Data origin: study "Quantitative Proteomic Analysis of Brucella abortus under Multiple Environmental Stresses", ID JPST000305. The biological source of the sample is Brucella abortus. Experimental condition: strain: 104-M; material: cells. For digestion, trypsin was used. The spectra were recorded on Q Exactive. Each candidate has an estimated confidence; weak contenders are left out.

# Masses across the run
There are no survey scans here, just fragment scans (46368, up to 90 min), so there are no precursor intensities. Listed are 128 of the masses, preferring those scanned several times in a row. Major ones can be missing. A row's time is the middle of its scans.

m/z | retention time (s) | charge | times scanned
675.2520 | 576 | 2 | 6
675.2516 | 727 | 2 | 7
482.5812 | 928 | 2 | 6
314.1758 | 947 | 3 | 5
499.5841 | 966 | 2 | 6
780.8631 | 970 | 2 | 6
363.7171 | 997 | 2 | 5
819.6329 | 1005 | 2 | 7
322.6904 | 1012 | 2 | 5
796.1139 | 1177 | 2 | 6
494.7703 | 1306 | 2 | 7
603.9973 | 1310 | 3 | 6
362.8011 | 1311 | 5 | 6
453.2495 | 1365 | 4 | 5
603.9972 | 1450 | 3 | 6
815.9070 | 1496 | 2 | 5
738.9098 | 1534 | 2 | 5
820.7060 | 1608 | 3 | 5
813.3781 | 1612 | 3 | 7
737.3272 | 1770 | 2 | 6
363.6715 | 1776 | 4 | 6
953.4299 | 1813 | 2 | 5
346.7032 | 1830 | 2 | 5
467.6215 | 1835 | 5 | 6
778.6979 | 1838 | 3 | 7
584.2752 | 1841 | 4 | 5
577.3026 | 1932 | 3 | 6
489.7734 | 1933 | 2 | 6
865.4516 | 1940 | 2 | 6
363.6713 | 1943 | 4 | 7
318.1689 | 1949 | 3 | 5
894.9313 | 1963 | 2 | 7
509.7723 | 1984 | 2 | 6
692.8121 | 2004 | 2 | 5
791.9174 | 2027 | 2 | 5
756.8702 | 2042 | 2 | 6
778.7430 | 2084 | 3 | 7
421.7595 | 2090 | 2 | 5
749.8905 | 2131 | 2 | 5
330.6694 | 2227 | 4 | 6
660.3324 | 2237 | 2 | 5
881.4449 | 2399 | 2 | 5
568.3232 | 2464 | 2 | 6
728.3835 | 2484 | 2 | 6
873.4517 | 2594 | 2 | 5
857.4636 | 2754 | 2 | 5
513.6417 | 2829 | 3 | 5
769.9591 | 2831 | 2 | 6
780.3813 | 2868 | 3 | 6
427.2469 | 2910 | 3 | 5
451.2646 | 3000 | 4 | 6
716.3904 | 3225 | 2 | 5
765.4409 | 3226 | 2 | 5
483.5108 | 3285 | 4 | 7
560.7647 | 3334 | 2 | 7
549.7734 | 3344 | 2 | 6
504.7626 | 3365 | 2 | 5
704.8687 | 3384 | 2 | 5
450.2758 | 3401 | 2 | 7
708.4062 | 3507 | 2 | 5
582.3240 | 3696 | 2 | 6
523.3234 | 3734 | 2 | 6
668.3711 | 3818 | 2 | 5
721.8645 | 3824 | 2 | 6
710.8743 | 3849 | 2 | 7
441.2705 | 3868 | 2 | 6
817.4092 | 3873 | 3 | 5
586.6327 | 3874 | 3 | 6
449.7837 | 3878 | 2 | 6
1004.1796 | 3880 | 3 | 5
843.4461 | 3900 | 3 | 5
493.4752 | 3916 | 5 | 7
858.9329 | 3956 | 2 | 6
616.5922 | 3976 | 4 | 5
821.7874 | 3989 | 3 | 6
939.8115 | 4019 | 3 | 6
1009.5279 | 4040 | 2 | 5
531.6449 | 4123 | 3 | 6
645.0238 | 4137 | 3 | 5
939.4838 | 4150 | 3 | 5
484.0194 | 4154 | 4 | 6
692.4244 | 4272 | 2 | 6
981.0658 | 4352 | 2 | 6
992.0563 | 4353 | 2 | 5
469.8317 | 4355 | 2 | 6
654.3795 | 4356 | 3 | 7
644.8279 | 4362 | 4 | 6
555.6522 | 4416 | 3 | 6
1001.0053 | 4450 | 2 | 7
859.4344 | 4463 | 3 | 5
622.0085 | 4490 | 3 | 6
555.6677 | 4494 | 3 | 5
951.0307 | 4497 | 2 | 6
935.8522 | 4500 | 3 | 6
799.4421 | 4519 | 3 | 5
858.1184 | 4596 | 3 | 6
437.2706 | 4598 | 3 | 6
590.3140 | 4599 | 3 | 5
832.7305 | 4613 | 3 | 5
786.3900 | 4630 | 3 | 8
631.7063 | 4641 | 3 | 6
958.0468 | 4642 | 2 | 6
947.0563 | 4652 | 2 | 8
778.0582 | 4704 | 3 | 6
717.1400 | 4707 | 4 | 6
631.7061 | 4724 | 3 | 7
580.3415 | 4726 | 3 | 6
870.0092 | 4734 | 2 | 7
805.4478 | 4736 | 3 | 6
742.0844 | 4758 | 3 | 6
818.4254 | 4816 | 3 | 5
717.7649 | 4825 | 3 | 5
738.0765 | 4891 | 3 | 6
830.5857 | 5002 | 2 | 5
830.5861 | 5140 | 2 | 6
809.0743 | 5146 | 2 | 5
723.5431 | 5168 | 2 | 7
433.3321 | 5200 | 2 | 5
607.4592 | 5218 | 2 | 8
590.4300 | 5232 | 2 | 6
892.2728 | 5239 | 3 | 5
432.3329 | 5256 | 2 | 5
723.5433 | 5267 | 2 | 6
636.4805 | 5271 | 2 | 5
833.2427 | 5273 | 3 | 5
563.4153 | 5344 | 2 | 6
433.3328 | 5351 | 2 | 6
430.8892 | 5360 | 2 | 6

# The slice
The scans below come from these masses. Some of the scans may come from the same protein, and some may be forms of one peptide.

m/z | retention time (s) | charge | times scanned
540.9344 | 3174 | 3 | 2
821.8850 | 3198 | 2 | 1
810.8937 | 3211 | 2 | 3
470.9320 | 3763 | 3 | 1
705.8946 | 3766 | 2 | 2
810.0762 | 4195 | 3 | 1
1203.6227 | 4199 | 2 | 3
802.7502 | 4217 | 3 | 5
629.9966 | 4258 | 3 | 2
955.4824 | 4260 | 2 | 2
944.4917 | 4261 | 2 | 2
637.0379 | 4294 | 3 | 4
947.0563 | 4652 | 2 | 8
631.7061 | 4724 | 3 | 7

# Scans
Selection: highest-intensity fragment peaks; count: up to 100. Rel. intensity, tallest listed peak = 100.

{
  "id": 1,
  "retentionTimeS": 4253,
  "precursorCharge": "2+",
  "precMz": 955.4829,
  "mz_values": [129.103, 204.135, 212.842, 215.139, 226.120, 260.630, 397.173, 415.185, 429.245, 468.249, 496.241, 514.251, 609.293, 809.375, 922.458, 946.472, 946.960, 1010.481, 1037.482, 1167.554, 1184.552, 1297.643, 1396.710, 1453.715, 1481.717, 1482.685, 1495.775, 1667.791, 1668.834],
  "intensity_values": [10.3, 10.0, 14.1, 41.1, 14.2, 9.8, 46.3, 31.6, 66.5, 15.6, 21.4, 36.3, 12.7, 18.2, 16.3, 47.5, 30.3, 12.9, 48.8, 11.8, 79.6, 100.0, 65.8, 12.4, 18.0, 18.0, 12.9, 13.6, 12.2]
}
Sequences that fit:
1. ELGDVVLFDIAEGTPQGK with a sodium ion in place of a proton (+21.982 Da) (unlocalised)	very likely, 90%
Fragment ions: 129.103 y1-H2O, 204.135 y2, 215.139 a2, 226.120 internal-PQ, 397.173 b4-H2O, 415.185 b4, 429.245 y4, 496.241 b5-H2O, 514.251 b5, 809.375 y8, 922.458 y9, 946.472 precursor-H2O++, 946.960 precursor-NH3++, 1037.482 y10, 1184.552 y11, 1297.643 y12, 1396.710 y13, 1453.715 a14, 1481.717 b14, 1495.775 y14

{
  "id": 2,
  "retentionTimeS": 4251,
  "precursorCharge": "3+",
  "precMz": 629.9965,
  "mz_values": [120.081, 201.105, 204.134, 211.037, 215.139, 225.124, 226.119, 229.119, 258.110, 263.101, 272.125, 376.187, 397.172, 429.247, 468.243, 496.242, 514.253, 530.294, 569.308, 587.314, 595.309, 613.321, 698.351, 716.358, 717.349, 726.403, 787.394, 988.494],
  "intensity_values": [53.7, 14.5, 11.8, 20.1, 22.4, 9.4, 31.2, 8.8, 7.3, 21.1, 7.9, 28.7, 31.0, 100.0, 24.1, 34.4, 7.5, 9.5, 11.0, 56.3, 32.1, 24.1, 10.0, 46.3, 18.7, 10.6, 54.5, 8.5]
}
Compared with scan 1, the neutral mass is about 21.98 Da lighter. Shared peaks include scan 1's b5, y2 and y4. Moved by the same mass: scan 1's y8 to 787.394.
Sequences that fit:
1. ELGDVVLFDIAEGTPQGK	near certain, 99%
Fragment ions: 120.081 immonium F, 204.134 y2, 215.139 a2, 225.124 b2-H2O, 226.119 internal-PQ, 229.119 internal-DI, 258.110 internal-AEG, 263.101 internal-FD, 272.125 internal-GDV, 376.187 internal-LFD, 397.172 b4-H2O, 429.247 y4, 496.242 b5-H2O, 514.253 b5, 530.294 y5, 569.308 y6-H2O, 587.314 y6, 595.309 b6-H2O, 613.321 b6, 698.351 y7-H2O, 716.358 y7, 726.403 b7, 787.394 y8, 988.494 b9

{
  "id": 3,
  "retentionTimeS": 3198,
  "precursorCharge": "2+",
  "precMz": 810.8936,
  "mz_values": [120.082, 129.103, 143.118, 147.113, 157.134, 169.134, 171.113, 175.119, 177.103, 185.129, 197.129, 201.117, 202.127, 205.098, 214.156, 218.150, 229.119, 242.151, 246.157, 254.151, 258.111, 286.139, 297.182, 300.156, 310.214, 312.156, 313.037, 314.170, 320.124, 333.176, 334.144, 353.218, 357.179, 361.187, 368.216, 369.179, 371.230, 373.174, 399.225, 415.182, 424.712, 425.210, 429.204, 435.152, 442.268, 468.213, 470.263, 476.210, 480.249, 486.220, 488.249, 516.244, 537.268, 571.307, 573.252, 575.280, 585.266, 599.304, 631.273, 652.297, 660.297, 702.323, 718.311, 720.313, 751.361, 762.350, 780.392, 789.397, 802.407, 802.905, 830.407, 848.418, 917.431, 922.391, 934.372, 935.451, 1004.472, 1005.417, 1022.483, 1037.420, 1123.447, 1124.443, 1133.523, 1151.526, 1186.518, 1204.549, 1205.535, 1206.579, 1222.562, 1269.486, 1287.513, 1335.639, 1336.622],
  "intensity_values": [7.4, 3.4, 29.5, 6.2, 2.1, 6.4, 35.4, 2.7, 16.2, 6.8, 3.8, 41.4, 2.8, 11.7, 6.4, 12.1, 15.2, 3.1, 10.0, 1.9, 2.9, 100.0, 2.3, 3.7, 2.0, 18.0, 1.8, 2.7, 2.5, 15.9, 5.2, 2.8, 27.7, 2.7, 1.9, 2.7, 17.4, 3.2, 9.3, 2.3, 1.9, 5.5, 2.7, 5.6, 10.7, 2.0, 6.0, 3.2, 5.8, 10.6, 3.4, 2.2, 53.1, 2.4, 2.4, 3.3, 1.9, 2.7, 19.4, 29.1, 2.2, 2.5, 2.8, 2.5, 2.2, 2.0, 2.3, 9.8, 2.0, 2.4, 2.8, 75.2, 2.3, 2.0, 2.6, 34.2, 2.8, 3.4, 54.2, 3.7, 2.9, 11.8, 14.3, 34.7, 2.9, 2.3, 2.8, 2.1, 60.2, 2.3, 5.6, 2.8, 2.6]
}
Sequences that fit:
1. GLDIAESSPVDGFDAK	near certain, 99%
Fragment ions: 120.082 immonium F, 129.103 y1-H2O, 143.118 a2, 147.113 y1, 157.134 internal-IA-CO, 169.134 internal-PV-CO, 171.113 b2, 177.103 internal-GF-CO, 185.129 internal-IA, 197.129 internal-PV, 205.098 internal-GF, 218.150 y2, 229.119 internal-LD, 286.139 b3, 300.156 internal-DIA, 312.156 internal-PVD, 314.170 internal-IAE, 320.124 internal-DGF, 333.176 y3, 369.179 internal-PVDG, 371.230 a4, 399.225 b4, 424.712 y8++, 435.152 internal-DGFD, 442.268 a5, 470.263 b5, 480.249 y4, 516.244 internal-PVDGF, 537.268 y5, 571.307 a6, 599.304 b6, 631.273 internal-PVDGFD, 652.297 y6, 751.361 y7, 830.407 y8-H2O, 848.418 y8, 917.431 y9-H2O, 935.451 y9, 1004.472 y10-H2O, 1022.483 y10, 1133.523 y11-H2O, 1151.526 y11, 1204.549 y12-H2O, 1205.535 y12-NH3, 1222.562 y12, 1335.639 y13

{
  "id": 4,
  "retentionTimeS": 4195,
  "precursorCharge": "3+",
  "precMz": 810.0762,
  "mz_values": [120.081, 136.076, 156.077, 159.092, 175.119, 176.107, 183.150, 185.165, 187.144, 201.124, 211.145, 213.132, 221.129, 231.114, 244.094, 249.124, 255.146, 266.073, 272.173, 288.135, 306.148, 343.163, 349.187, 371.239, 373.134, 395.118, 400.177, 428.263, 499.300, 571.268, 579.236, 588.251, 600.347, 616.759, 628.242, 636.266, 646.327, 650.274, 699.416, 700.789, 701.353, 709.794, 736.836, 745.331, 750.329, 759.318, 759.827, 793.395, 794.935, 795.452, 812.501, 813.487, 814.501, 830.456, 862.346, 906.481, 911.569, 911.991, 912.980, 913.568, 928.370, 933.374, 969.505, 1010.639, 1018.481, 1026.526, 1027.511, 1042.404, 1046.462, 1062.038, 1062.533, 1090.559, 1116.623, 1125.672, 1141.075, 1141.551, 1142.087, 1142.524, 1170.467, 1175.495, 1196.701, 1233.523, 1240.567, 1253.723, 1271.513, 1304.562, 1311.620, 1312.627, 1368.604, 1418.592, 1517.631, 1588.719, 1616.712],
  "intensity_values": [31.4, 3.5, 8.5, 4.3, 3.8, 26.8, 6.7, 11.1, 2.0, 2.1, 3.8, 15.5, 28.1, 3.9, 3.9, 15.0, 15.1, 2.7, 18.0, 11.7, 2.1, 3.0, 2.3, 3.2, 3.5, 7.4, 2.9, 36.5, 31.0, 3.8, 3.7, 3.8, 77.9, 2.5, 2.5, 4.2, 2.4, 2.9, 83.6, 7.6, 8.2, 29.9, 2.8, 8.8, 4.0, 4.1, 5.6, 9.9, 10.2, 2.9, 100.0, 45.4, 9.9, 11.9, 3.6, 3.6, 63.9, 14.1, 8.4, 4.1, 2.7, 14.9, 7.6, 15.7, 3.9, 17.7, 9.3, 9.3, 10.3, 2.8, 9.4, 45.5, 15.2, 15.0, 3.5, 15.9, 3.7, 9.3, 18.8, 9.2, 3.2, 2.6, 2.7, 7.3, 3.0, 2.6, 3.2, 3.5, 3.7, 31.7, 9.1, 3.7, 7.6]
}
Sequences that fit:
1. FTGANDYAAIEGADVVIVTAGVPR plus a sodium ion in place of a proton (+21.982 Da), site not determined	very likely, 90%
Fragment ions: 120.081 immonium F, 136.076 immonium Y, 175.119 y1, 201.124 internal-VT, 221.129 a2, 231.114 b2-H2O, 244.094 internal-GAD, 249.124 b2, 255.146 y2-NH3, 272.173 y2, 288.135 b3-H2O, 306.148 b3, 343.163 internal-GADV, 371.239 y3, 373.134 internal-EGAD, 428.263 y4, 499.300 y5, 600.347 y6, 628.242 b6, 699.416 y7, 812.501 y8, 862.346 b8, 911.569 y9, 933.374 b9, 969.505 y19++, 1010.639 y10, 1026.526 y20++, 1046.462 b10, 1062.038 y21++, 1090.559 y22++, 1125.672 y11, 1141.075 y23++, 1175.495 b11, 1196.701 y12, 1253.723 y13, 1418.592 b14, 1616.712 b16

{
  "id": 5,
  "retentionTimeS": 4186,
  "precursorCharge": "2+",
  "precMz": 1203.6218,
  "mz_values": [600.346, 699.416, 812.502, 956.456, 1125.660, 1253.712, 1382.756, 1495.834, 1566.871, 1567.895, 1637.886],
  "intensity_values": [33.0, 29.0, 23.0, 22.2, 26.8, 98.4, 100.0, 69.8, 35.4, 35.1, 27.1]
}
Against scan 4, the neutral mass is about 21.98 Da lighter. Shared peaks include scan 4's y6, y7, y8, y11 and y13.
Sequences that fit:
1. FTGANDYAAIEGADVVIVTAGVPR	very likely, 90%
Fragment ions: 600.346 y6, 699.416 y7, 812.502 y8, 1125.660 y11, 1253.712 y13, 1382.756 y14, 1495.834 y15, 1566.871 y16

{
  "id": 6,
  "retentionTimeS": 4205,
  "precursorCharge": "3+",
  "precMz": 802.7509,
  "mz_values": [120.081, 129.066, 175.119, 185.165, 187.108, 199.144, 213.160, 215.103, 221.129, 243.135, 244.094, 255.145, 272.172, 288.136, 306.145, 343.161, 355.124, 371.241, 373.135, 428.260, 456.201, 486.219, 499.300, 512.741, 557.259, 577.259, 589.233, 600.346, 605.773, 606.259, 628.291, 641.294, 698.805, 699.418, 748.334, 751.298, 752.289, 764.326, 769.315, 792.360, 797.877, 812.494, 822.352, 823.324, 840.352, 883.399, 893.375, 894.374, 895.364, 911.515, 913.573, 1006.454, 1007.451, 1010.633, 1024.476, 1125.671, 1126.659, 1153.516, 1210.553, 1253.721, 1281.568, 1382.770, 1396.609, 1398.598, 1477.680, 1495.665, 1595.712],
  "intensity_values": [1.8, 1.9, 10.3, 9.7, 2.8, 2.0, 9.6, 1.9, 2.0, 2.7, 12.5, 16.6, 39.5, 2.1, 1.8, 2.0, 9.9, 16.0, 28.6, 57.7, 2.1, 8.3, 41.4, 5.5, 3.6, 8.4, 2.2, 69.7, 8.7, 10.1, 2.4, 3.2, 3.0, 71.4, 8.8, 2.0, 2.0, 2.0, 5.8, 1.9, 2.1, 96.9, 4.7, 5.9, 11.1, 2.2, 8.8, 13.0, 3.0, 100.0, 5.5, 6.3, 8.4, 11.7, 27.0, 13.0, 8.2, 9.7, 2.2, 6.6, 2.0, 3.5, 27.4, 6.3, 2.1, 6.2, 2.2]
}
The same neutral mass as scan 5, in a different charge state and at about the same time. The peaks in common include that scan's y6, y7, y8, y11, y13 and y14.
Sequences that fit:
1. FTGANDYAAIEGADVVIVTAGVPR	near certain, 99%
Fragment ions: 120.081 immonium F, 129.066 internal-GA, 175.119 y1, 185.165 internal-VI-CO, 187.108 internal-DV-CO, 199.144 internal-VV, 213.160 internal-VI, 215.103 internal-DV, 221.129 a2, 243.135 internal-IE, 244.094 internal-GAD, 255.145 y2-NH3, 272.172 y2, 288.136 b3-H2O, 306.145 b3, 343.161 internal-GADV, 371.241 y3, 373.135 internal-EGAD, 428.260 y4, 499.300 y5, 589.233 b6-NH3, 600.346 y6, 606.259 b6, 699.418 y7, 751.298 b7-H2O, 752.289 b7-NH3, 769.315 b7, 812.494 y8, 822.352 b8-H2O, 823.324 b8-NH3, 840.352 b8, 893.375 b9-H2O, 894.374 b9-NH3, 1006.454 b10-H2O, 1007.451 b10-NH3, 1010.633 y10, 1024.476 b10, 1125.671 y11, 1153.516 b11, 1210.553 b12, 1253.721 y13, 1281.568 b13, 1382.770 y14, 1396.609 b14, 1477.680 b15-H2O, 1495.665 b15

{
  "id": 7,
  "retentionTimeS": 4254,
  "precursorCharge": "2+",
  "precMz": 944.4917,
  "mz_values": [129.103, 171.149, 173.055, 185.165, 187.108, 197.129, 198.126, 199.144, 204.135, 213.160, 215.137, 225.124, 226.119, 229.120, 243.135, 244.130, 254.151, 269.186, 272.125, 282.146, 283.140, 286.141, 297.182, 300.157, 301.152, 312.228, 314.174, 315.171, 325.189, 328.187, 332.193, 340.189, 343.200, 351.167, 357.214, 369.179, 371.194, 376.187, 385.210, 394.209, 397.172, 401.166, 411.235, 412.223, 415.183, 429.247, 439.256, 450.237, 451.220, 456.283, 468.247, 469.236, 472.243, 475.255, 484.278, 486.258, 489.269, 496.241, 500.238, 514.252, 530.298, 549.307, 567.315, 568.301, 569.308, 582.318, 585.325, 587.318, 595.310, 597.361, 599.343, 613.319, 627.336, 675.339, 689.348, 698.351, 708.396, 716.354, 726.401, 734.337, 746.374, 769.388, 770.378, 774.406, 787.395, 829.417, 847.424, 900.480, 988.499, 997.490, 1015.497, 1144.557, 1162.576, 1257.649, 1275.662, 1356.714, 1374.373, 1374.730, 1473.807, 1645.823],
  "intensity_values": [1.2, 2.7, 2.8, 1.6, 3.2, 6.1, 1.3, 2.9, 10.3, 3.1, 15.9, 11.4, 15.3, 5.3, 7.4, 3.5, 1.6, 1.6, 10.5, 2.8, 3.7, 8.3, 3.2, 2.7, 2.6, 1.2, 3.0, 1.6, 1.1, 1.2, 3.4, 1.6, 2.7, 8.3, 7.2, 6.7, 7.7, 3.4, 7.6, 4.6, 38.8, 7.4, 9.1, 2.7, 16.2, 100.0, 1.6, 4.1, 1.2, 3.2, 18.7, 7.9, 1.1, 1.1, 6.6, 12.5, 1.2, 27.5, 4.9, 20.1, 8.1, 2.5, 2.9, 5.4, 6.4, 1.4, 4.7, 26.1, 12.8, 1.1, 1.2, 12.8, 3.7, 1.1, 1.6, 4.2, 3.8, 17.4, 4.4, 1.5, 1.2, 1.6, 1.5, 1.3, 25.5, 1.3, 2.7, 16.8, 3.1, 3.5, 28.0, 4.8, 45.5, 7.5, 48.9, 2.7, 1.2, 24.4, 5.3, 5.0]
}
Same neutral mass as scan 2, at another charge and at about the same time. The peaks in common include scan 2's b7, b9, y2, y4, y5, y6, y7 and y8.
Sequences that fit:
1. ELGDVVLFDIAEGTPQGK	near certain, 99%
Fragment ions: 129.103 y1-H2O, 171.149 internal-VV-CO, 173.055 internal-GD, 185.165 internal-VL-CO, 187.108 y2-NH3, 198.126 internal-PQ-CO, 199.144 internal-VV, 204.135 y2, 213.160 internal-VL, 215.137 a2, 225.124 b2-H2O, 226.119 internal-PQ, 229.120 internal-DI, 243.135 b2, 272.125 internal-GDV, 282.146 b3-H2O, 283.140 internal-PQG, 286.141 internal-LGD, 300.157 b3, 312.228 internal-VVL, 314.174 internal-DVV, 315.171 y3-NH3, 332.193 y3, 371.194 internal-GDVV, 376.187 internal-LFD, 385.210 internal-LGDV, 397.172 b4-H2O, 411.235 y4-H2O, 412.223 y4-NH3, 415.183 b4, 429.247 y4, 475.255 internal-VLFD, 486.258 a5, 489.269 internal-LFDI, 496.241 b5-H2O, 514.252 b5, 530.298 y5, 569.308 y6-H2O, 585.325 a6, 587.318 y6, 595.310 b6-H2O, 613.319 b6, 698.351 y7-H2O, 708.396 b7-H2O, 716.354 y7, 726.401 b7, 769.388 y8-H2O, 787.395 y8, 900.480 y9, 988.499 b9, 997.490 y10-H2O, 1144.557 y11-H2O, 1162.576 y11, 1257.649 y12-H2O, 1275.662 y12, 1356.714 y13-H2O, 1374.730 y13, 1473.807 y14

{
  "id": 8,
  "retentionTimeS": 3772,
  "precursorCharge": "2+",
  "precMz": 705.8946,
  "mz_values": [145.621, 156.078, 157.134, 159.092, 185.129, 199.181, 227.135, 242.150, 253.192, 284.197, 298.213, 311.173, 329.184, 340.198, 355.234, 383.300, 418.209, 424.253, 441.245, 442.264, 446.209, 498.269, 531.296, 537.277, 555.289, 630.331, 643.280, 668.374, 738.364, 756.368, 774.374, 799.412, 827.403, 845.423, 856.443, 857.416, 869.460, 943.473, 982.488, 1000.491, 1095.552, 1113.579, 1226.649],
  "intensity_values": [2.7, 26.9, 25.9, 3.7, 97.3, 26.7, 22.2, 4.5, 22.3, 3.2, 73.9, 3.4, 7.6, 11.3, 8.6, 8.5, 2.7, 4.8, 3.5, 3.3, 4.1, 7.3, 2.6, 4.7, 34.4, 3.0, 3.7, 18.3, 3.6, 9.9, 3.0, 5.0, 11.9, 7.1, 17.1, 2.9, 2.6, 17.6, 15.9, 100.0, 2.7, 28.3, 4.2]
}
Sequences that fit:
1. IALIGSGMIGGTLAH	near certain, 99%
Fragment ions: 156.078 y1, 157.134 a2, 185.129 b2, 284.197 internal-LIG, 298.213 b3, 329.184 internal-IGGT, 340.198 y3, 355.234 internal-ALIG, 441.245 y4, 498.269 y5, 537.277 y6-H2O, 555.289 y6, 668.374 y7, 799.412 y8, 856.443 y9, 943.473 y10, 982.488 y11-H2O, 1000.491 y11, 1095.552 y12-H2O, 1113.579 y12, 1226.649 y13

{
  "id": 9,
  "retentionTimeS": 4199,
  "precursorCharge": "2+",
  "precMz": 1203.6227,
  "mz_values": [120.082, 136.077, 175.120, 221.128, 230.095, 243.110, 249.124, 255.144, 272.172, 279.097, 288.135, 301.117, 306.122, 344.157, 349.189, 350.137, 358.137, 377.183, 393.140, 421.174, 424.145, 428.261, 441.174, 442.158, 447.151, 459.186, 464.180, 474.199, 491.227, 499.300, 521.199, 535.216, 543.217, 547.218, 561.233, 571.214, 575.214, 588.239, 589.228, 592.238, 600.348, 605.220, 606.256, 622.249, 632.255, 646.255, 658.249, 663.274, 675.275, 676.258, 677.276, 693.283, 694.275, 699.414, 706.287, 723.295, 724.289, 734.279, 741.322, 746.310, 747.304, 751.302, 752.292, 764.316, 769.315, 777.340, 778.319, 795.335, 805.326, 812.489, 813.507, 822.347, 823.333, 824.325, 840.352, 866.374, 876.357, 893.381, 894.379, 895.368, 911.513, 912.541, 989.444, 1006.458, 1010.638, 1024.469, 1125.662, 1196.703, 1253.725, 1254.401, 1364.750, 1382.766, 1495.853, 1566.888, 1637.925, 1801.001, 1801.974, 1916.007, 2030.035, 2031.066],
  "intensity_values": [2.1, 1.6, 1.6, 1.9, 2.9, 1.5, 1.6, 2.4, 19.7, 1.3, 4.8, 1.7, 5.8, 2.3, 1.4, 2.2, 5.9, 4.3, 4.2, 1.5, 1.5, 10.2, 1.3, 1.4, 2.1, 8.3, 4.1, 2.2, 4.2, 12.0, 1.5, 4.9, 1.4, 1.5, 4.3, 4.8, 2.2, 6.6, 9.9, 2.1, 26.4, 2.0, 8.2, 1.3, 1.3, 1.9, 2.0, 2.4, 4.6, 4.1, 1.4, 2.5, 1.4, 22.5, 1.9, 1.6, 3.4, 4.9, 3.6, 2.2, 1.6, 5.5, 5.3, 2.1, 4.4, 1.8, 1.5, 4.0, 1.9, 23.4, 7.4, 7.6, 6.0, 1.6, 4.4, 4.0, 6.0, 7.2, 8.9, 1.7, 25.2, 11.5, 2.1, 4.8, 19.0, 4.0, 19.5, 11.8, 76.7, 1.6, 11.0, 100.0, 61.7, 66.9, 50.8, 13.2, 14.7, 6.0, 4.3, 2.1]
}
Same neutral mass as scan 6, in a different charge state and at about the same time. Recurring here: that scan's y4, y5, y6, y7, y10, y11, y13 and y14.
Sequences that fit:
1. FTGANDYAAIEGADVVIVTAGVPR	near certain, 99%
Fragment ions: 120.082 immonium F, 136.077 immonium Y, 175.120 y1, 221.128 a2, 243.110 internal-GAN, 249.124 b2, 255.144 y2-NH3, 272.172 y2, 279.097 internal-DY, 288.135 b3-H2O, 301.117 internal-AND, 344.157 internal-TGAN, 349.189 a4, 350.137 internal-DYA, 358.137 internal-GAND, 377.183 b4, 393.140 internal-NDY, 421.174 internal-DYAA, 428.261 y4, 464.180 internal-ANDY, 474.199 b5-NH3, 491.227 b5, 499.300 y5, 588.239 b6-H2O, 589.228 b6-NH3, 600.348 y6, 606.256 b6, 699.414 y7, 741.322 a7, 751.302 b7-H2O, 752.292 b7-NH3, 769.315 b7, 822.347 b8-H2O, 823.333 b8-NH3, 840.352 b8, 893.381 b9-H2O, 1006.458 b10-H2O, 1010.638 y10, 1024.469 b10, 1125.662 y11, 1196.703 y12, 1253.725 y13, 1364.750 y14-H2O, 1382.766 y14, 1495.853 y15, 1566.888 y16, 1637.925 y17, 1801.001 y18, 1916.007 y19, 2030.035 y20

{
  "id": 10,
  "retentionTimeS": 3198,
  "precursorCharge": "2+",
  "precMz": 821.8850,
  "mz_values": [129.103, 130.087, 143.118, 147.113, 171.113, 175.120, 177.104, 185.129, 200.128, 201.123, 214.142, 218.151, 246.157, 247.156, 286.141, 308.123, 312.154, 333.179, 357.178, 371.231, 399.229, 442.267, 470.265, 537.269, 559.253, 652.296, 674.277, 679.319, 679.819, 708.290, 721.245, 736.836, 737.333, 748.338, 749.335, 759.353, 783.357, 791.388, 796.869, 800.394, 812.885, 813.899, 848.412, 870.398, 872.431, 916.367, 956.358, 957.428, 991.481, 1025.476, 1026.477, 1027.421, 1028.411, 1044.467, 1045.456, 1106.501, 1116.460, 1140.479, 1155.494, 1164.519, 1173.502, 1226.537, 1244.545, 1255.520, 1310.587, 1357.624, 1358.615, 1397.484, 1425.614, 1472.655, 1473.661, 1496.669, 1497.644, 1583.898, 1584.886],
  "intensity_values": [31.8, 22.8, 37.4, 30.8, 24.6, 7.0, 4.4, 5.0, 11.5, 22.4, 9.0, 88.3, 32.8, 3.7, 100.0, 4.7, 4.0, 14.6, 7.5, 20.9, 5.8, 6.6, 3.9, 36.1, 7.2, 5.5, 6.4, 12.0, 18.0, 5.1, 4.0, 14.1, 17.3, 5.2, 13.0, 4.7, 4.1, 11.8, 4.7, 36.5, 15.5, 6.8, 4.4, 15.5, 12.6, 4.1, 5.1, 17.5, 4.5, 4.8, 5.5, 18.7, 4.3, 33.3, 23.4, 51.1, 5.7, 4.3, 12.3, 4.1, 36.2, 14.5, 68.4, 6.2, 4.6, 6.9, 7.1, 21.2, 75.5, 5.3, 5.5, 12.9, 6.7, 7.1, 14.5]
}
Relative to scan 3, the neutral mass is about 21.98 Da heavier. Recurring here: scan 3's b2, b3, b4, b5, y1, y2, y3 and y5. Shifted by that mass: scan 3's y6 to 674.277, y8 to 870.398, y9 to 957.428, y10 to 1044.467, y11 to 1173.502.
Sequences that fit:
1. GLDIAESSPVDGFDAK, carrying a sodium ion in place of a proton (+21.982 Da) at an undetermined site	very likely, 90%
Fragment ions: 129.103 y1-H2O, 130.087 y1-NH3, 143.118 a2, 147.113 y1, 171.113 b2, 185.129 internal-IA, 201.123 y2-NH3, 218.151 y2, 286.141 b3, 333.179 y3, 371.231 a4, 399.229 b4, 442.267 a5, 470.265 b5, 537.269 y5, 674.277 y6, 679.319 y13++, 679.819 y13++ isotope, 736.836 y14++, 737.333 y14++ isotope, 812.885 precursor-H2O++, 870.398 y8, 957.428 y9, 1044.467 y10, 1106.501 b11, 1155.494 y11-H2O, 1173.502 y11, 1226.537 y12-H2O, 1244.545 y12, 1310.587 b13, 1357.624 y13, 1425.614 b14, 1472.655 y14, 1473.661 y14 isotope, 1496.669 b15

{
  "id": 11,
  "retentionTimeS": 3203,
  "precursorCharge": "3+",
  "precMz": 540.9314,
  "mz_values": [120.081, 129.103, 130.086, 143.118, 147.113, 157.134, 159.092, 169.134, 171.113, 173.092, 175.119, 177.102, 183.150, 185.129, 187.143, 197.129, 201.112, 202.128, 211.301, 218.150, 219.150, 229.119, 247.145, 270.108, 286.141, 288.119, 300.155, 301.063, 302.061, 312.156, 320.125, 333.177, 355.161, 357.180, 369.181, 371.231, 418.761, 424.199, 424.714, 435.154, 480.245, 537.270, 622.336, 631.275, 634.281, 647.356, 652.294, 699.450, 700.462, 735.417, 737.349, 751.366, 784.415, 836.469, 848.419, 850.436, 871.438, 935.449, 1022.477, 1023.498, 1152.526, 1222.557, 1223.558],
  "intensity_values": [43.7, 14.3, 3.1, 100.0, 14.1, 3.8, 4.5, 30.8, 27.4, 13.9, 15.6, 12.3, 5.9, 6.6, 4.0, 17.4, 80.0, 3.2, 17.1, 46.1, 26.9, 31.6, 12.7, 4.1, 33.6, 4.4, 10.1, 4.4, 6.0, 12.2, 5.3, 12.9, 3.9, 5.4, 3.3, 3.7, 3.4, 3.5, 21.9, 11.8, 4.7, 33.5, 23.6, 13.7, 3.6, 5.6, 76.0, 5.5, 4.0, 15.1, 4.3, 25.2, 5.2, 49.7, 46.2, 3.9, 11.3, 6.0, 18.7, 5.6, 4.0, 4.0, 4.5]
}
Same neutral mass as scan 3, at another charge and at about the same time. Recurring here: scan 3's y5, y6, y7, y8, y8++, y9, y10 and y12.
Sequences that fit:
1. GLDIAESSPVDGFDAK	near certain, 99%
Fragment ions: 120.081 immonium F, 129.103 y1-H2O, 130.086 y1-NH3, 143.118 a2, 147.113 y1, 157.134 internal-IA-CO, 169.134 internal-PV-CO, 171.113 b2, 185.129 internal-IA, 197.129 internal-PV, 218.150 y2, 229.119 internal-LD, 270.108 internal-AES-H2O, 286.141 b3, 288.119 internal-AES, 300.155 internal-DIA, 312.156 internal-PVD, 320.125 internal-DGF, 333.177 y3, 424.714 y8++, 435.154 internal-DGFD, 480.245 y4, 537.270 y5, 631.275 internal-PVDGFD, 634.281 y6-H2O, 652.294 y6, 751.366 y7, 848.419 y8, 935.449 y9, 1022.477 y10, 1222.557 y12, 1223.558 y12 isotope

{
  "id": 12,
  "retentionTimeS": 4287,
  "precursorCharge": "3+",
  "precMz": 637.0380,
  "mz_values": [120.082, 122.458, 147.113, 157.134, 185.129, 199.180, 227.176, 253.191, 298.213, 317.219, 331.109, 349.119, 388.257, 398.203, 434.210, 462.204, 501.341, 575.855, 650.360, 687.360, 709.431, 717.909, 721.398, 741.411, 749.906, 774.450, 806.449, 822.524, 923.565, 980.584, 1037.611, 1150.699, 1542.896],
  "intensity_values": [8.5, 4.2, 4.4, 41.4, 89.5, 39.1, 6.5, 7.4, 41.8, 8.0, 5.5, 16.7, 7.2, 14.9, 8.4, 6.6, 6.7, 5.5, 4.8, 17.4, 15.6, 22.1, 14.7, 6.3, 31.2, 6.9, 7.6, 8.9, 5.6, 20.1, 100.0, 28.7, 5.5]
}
Sequences that fit:
1. IALIGSGM[+15.9949]IGGTLAHLAGLK	near certain, 99%
Fragment ions: 147.113 y1, 157.134 a2, 185.129 b2, 199.180 internal-LI-CO, 227.176 internal-LI, 298.213 b3, 317.219 y3, 349.119 internal-GSGM[+15.9949], 388.257 y4, 501.341 y5, 575.855 y12++, 709.431 y7, 717.909 y16-CH4SO++, 721.398 y15++, 749.906 y16++, 774.450 y17-CH4SO++, 806.449 y17++, 822.524 y8, 923.565 y9, 980.584 y10, 1037.611 y11, 1150.699 y12

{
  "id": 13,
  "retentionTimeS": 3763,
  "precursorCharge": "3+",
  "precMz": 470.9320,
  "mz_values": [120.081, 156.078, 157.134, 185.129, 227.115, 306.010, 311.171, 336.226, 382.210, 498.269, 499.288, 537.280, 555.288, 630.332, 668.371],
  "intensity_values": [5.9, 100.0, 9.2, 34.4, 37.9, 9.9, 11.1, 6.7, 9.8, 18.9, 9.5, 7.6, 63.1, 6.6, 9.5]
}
The same neutral mass as scan 8, in a different charge state and at about the same time. The peaks in common include scan 8's b2, y1, y5, y6 and y7.
Sequences that fit:
1. IALIGSGMIGGTLAH	very likely, 90%
Fragment ions: 156.078 y1, 157.134 a2, 185.129 b2, 227.115 y2, 498.269 y5, 537.280 y6-H2O, 555.288 y6, 668.371 y7

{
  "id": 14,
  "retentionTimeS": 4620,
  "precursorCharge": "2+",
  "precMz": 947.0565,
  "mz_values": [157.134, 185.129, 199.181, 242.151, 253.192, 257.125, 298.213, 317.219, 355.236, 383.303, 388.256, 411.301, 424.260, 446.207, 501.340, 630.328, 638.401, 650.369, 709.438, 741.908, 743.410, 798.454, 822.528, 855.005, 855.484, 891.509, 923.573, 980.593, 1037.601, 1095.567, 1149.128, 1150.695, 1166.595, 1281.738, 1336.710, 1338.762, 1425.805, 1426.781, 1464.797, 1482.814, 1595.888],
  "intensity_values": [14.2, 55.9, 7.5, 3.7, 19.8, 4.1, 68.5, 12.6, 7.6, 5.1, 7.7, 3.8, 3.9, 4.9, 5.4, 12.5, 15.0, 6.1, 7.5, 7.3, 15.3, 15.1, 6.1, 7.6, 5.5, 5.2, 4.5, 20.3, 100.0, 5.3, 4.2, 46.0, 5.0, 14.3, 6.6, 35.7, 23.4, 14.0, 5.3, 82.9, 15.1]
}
Compared with scan 12, this peptide measures about 15.99 Da lighter. Shared peaks include scan 12's y4, y5, y7, y8, y9, y10, y11 and y12. Shifted by that mass, divided by the ion's charge: scan 12's y16++ to 741.908, y17++ to 798.454.
Sequences that fit:
1. IALIGSGMIGGTLAHLAGLK	near certain, 99%
Fragment ions: 157.134 a2, 185.129 b2, 242.151 internal-LAG, 298.213 b3, 317.219 y3, 355.236 internal-ALIG, 383.303 a4, 388.256 y4, 411.301 b4, 501.340 y5, 638.401 y6, 709.438 y7, 741.908 y16++, 743.410 b8, 798.454 y17++, 822.528 y8, 855.005 y18++, 923.573 y9, 980.593 y10, 1037.601 y11, 1150.695 y12, 1281.738 y13, 1338.762 y14, 1425.805 y15, 1464.797 y16-H2O, 1482.814 y16, 1595.888 y17

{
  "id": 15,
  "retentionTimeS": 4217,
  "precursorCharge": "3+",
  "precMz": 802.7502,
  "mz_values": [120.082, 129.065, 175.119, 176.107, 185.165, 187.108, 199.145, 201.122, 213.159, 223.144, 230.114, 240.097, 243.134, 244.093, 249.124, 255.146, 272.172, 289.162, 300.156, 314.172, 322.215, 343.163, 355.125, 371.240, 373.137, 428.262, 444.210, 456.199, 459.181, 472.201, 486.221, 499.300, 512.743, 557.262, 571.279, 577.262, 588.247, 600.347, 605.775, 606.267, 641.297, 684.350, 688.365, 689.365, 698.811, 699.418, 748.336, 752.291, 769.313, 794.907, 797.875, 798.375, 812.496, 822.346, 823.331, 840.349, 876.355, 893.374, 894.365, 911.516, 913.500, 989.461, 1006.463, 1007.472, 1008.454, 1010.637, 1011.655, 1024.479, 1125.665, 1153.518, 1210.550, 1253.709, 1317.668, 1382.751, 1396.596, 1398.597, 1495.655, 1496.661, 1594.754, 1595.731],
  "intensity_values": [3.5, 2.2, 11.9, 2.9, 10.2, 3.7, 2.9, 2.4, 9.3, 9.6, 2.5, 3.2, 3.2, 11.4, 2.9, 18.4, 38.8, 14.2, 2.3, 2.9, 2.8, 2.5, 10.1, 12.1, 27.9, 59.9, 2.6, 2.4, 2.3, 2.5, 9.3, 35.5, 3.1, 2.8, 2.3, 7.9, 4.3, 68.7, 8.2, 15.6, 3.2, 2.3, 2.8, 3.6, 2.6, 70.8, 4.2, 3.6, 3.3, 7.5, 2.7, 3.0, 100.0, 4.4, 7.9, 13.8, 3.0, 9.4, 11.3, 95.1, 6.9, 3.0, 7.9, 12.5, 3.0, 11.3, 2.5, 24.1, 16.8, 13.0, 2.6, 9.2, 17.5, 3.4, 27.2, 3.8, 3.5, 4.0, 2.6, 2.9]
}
Same neutral mass as scan 5, at another charge. The peaks in common include that scan's y6, y7, y8, y11, y13 and y14.
Sequences that fit:
1. FTGANDYAAIEGADVVIVTAGVPR	near certain, 99%
Fragment ions: 120.082 immonium F, 129.065 internal-GA, 175.119 y1, 185.165 internal-VI-CO, 199.145 internal-VV, 201.122 internal-VT, 213.159 internal-VI, 230.114 internal-TGA, 243.134 internal-IE, 244.093 internal-GAD, 249.124 b2, 255.146 y2-NH3, 272.172 y2, 300.156 internal-IEG, 314.172 internal-AIE, 343.163 internal-GADV, 371.240 y3, 373.137 internal-EGAD, 428.262 y4, 499.300 y5, 588.247 b6-H2O, 600.347 y6, 699.418 y7, 752.291 b7-NH3, 769.313 b7, 812.496 y8, 822.346 b8-H2O, 823.331 b8-NH3, 840.349 b8, 893.374 b9-H2O, 894.365 b9-NH3, 1006.463 b10-H2O, 1010.637 y10, 1024.479 b10, 1125.665 y11, 1153.518 b11, 1210.550 b12, 1253.709 y13, 1382.751 y14, 1396.596 b14, 1495.655 b15, 1496.661 b15 isotope, 1594.754 b16

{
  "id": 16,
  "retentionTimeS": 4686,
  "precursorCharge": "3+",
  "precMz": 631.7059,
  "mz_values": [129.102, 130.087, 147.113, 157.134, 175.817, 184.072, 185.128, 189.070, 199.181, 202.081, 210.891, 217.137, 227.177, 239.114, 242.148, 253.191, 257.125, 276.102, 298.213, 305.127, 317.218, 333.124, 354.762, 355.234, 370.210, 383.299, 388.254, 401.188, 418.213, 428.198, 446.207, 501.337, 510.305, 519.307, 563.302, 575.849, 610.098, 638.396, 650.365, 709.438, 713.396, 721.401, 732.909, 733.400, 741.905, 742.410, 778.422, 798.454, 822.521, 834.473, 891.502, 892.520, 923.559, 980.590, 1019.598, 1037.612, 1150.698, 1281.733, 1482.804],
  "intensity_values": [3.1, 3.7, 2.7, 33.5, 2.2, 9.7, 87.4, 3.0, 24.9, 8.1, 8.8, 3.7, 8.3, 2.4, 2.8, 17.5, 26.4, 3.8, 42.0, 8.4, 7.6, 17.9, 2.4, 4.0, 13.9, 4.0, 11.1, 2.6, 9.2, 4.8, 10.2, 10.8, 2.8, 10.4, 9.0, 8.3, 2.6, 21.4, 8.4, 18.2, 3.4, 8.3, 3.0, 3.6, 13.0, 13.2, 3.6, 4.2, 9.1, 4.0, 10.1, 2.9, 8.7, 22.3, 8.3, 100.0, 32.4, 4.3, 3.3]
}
The same neutral mass as scan 14, at another charge. Recurring here: that scan's y9, y10, y11, y12, y13, y16, y16++ and y17++.
Sequences that fit:
1. IALIGSGMIGGTLAHLAGLK	near certain, 99%
Fragment ions: 129.102 y1-H2O, 130.087 y1-NH3, 147.113 y1, 157.134 a2, 184.072 internal-GSG-H2O, 185.128 b2, 189.070 internal-GM, 199.181 internal-LI-CO, 202.081 internal-GSG, 227.177 internal-LI, 242.148 internal-LAG, 276.102 internal-SGM, 298.213 b3, 317.218 y3, 333.124 internal-GSGM, 355.234 internal-ALIG, 388.254 y4, 501.337 y5, 510.305 y11-H2O++, 519.307 y11++, 575.849 y12++, 638.396 y6, 709.438 y7, 713.396 y15++, 732.909 y16-H2O++, 733.400 y16-NH3++, 741.905 y16++, 742.410 y16++ isotope, 798.454 y17++, 822.521 y8, 923.559 y9, 980.590 y10, 1019.598 y11-H2O, 1037.612 y11, 1150.698 y12, 1281.733 y13, 1482.804 y16

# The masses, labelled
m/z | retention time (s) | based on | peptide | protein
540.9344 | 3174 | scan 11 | GLDIAESSPVDGFDAK | mdh
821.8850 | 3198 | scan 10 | GLDIAESSPVDGFDAK and a sodium ion in place of a proton (+21.982 Da), position not fixed by the fragments | mdh
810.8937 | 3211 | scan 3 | GLDIAESSPVDGFDAK | mdh
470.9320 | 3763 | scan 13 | IALIGSGMIGGTLAH | mdh
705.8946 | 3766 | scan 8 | IALIGSGMIGGTLAH | mdh
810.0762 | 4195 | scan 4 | FTGANDYAAIEGADVVIVTAGVPR with a sodium ion in place of a proton (+21.982 Da) (unlocalised) | mdh
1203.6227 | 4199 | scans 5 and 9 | FTGANDYAAIEGADVVIVTAGVPR | mdh
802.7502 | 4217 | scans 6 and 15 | FTGANDYAAIEGADVVIVTAGVPR | mdh
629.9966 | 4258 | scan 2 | ELGDVVLFDIAEGTPQGK | mdh
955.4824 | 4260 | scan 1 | ELGDVVLFDIAEGTPQGK with a sodium ion in place of a proton (+21.982 Da); the site is not settled | mdh
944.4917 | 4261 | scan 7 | ELGDVVLFDIAEGTPQGK | mdh
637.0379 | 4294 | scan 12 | IALIGSGM[+15.9949]IGGTLAHLAGLK | mdh
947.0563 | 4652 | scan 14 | IALIGSGMIGGTLAHLAGLK | mdh
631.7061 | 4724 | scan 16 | IALIGSGMIGGTLAHLAGLK | mdh

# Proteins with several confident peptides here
- Scans 1, 2, 3, 4, 5, 6, 7, 8, 9, 10, 11, 12, 13, 14, 15 and 16: 5 peptides of Malate dehydrogenase (mdh, Q57AX1). These scans cover residues 6-83 of its 320 residues.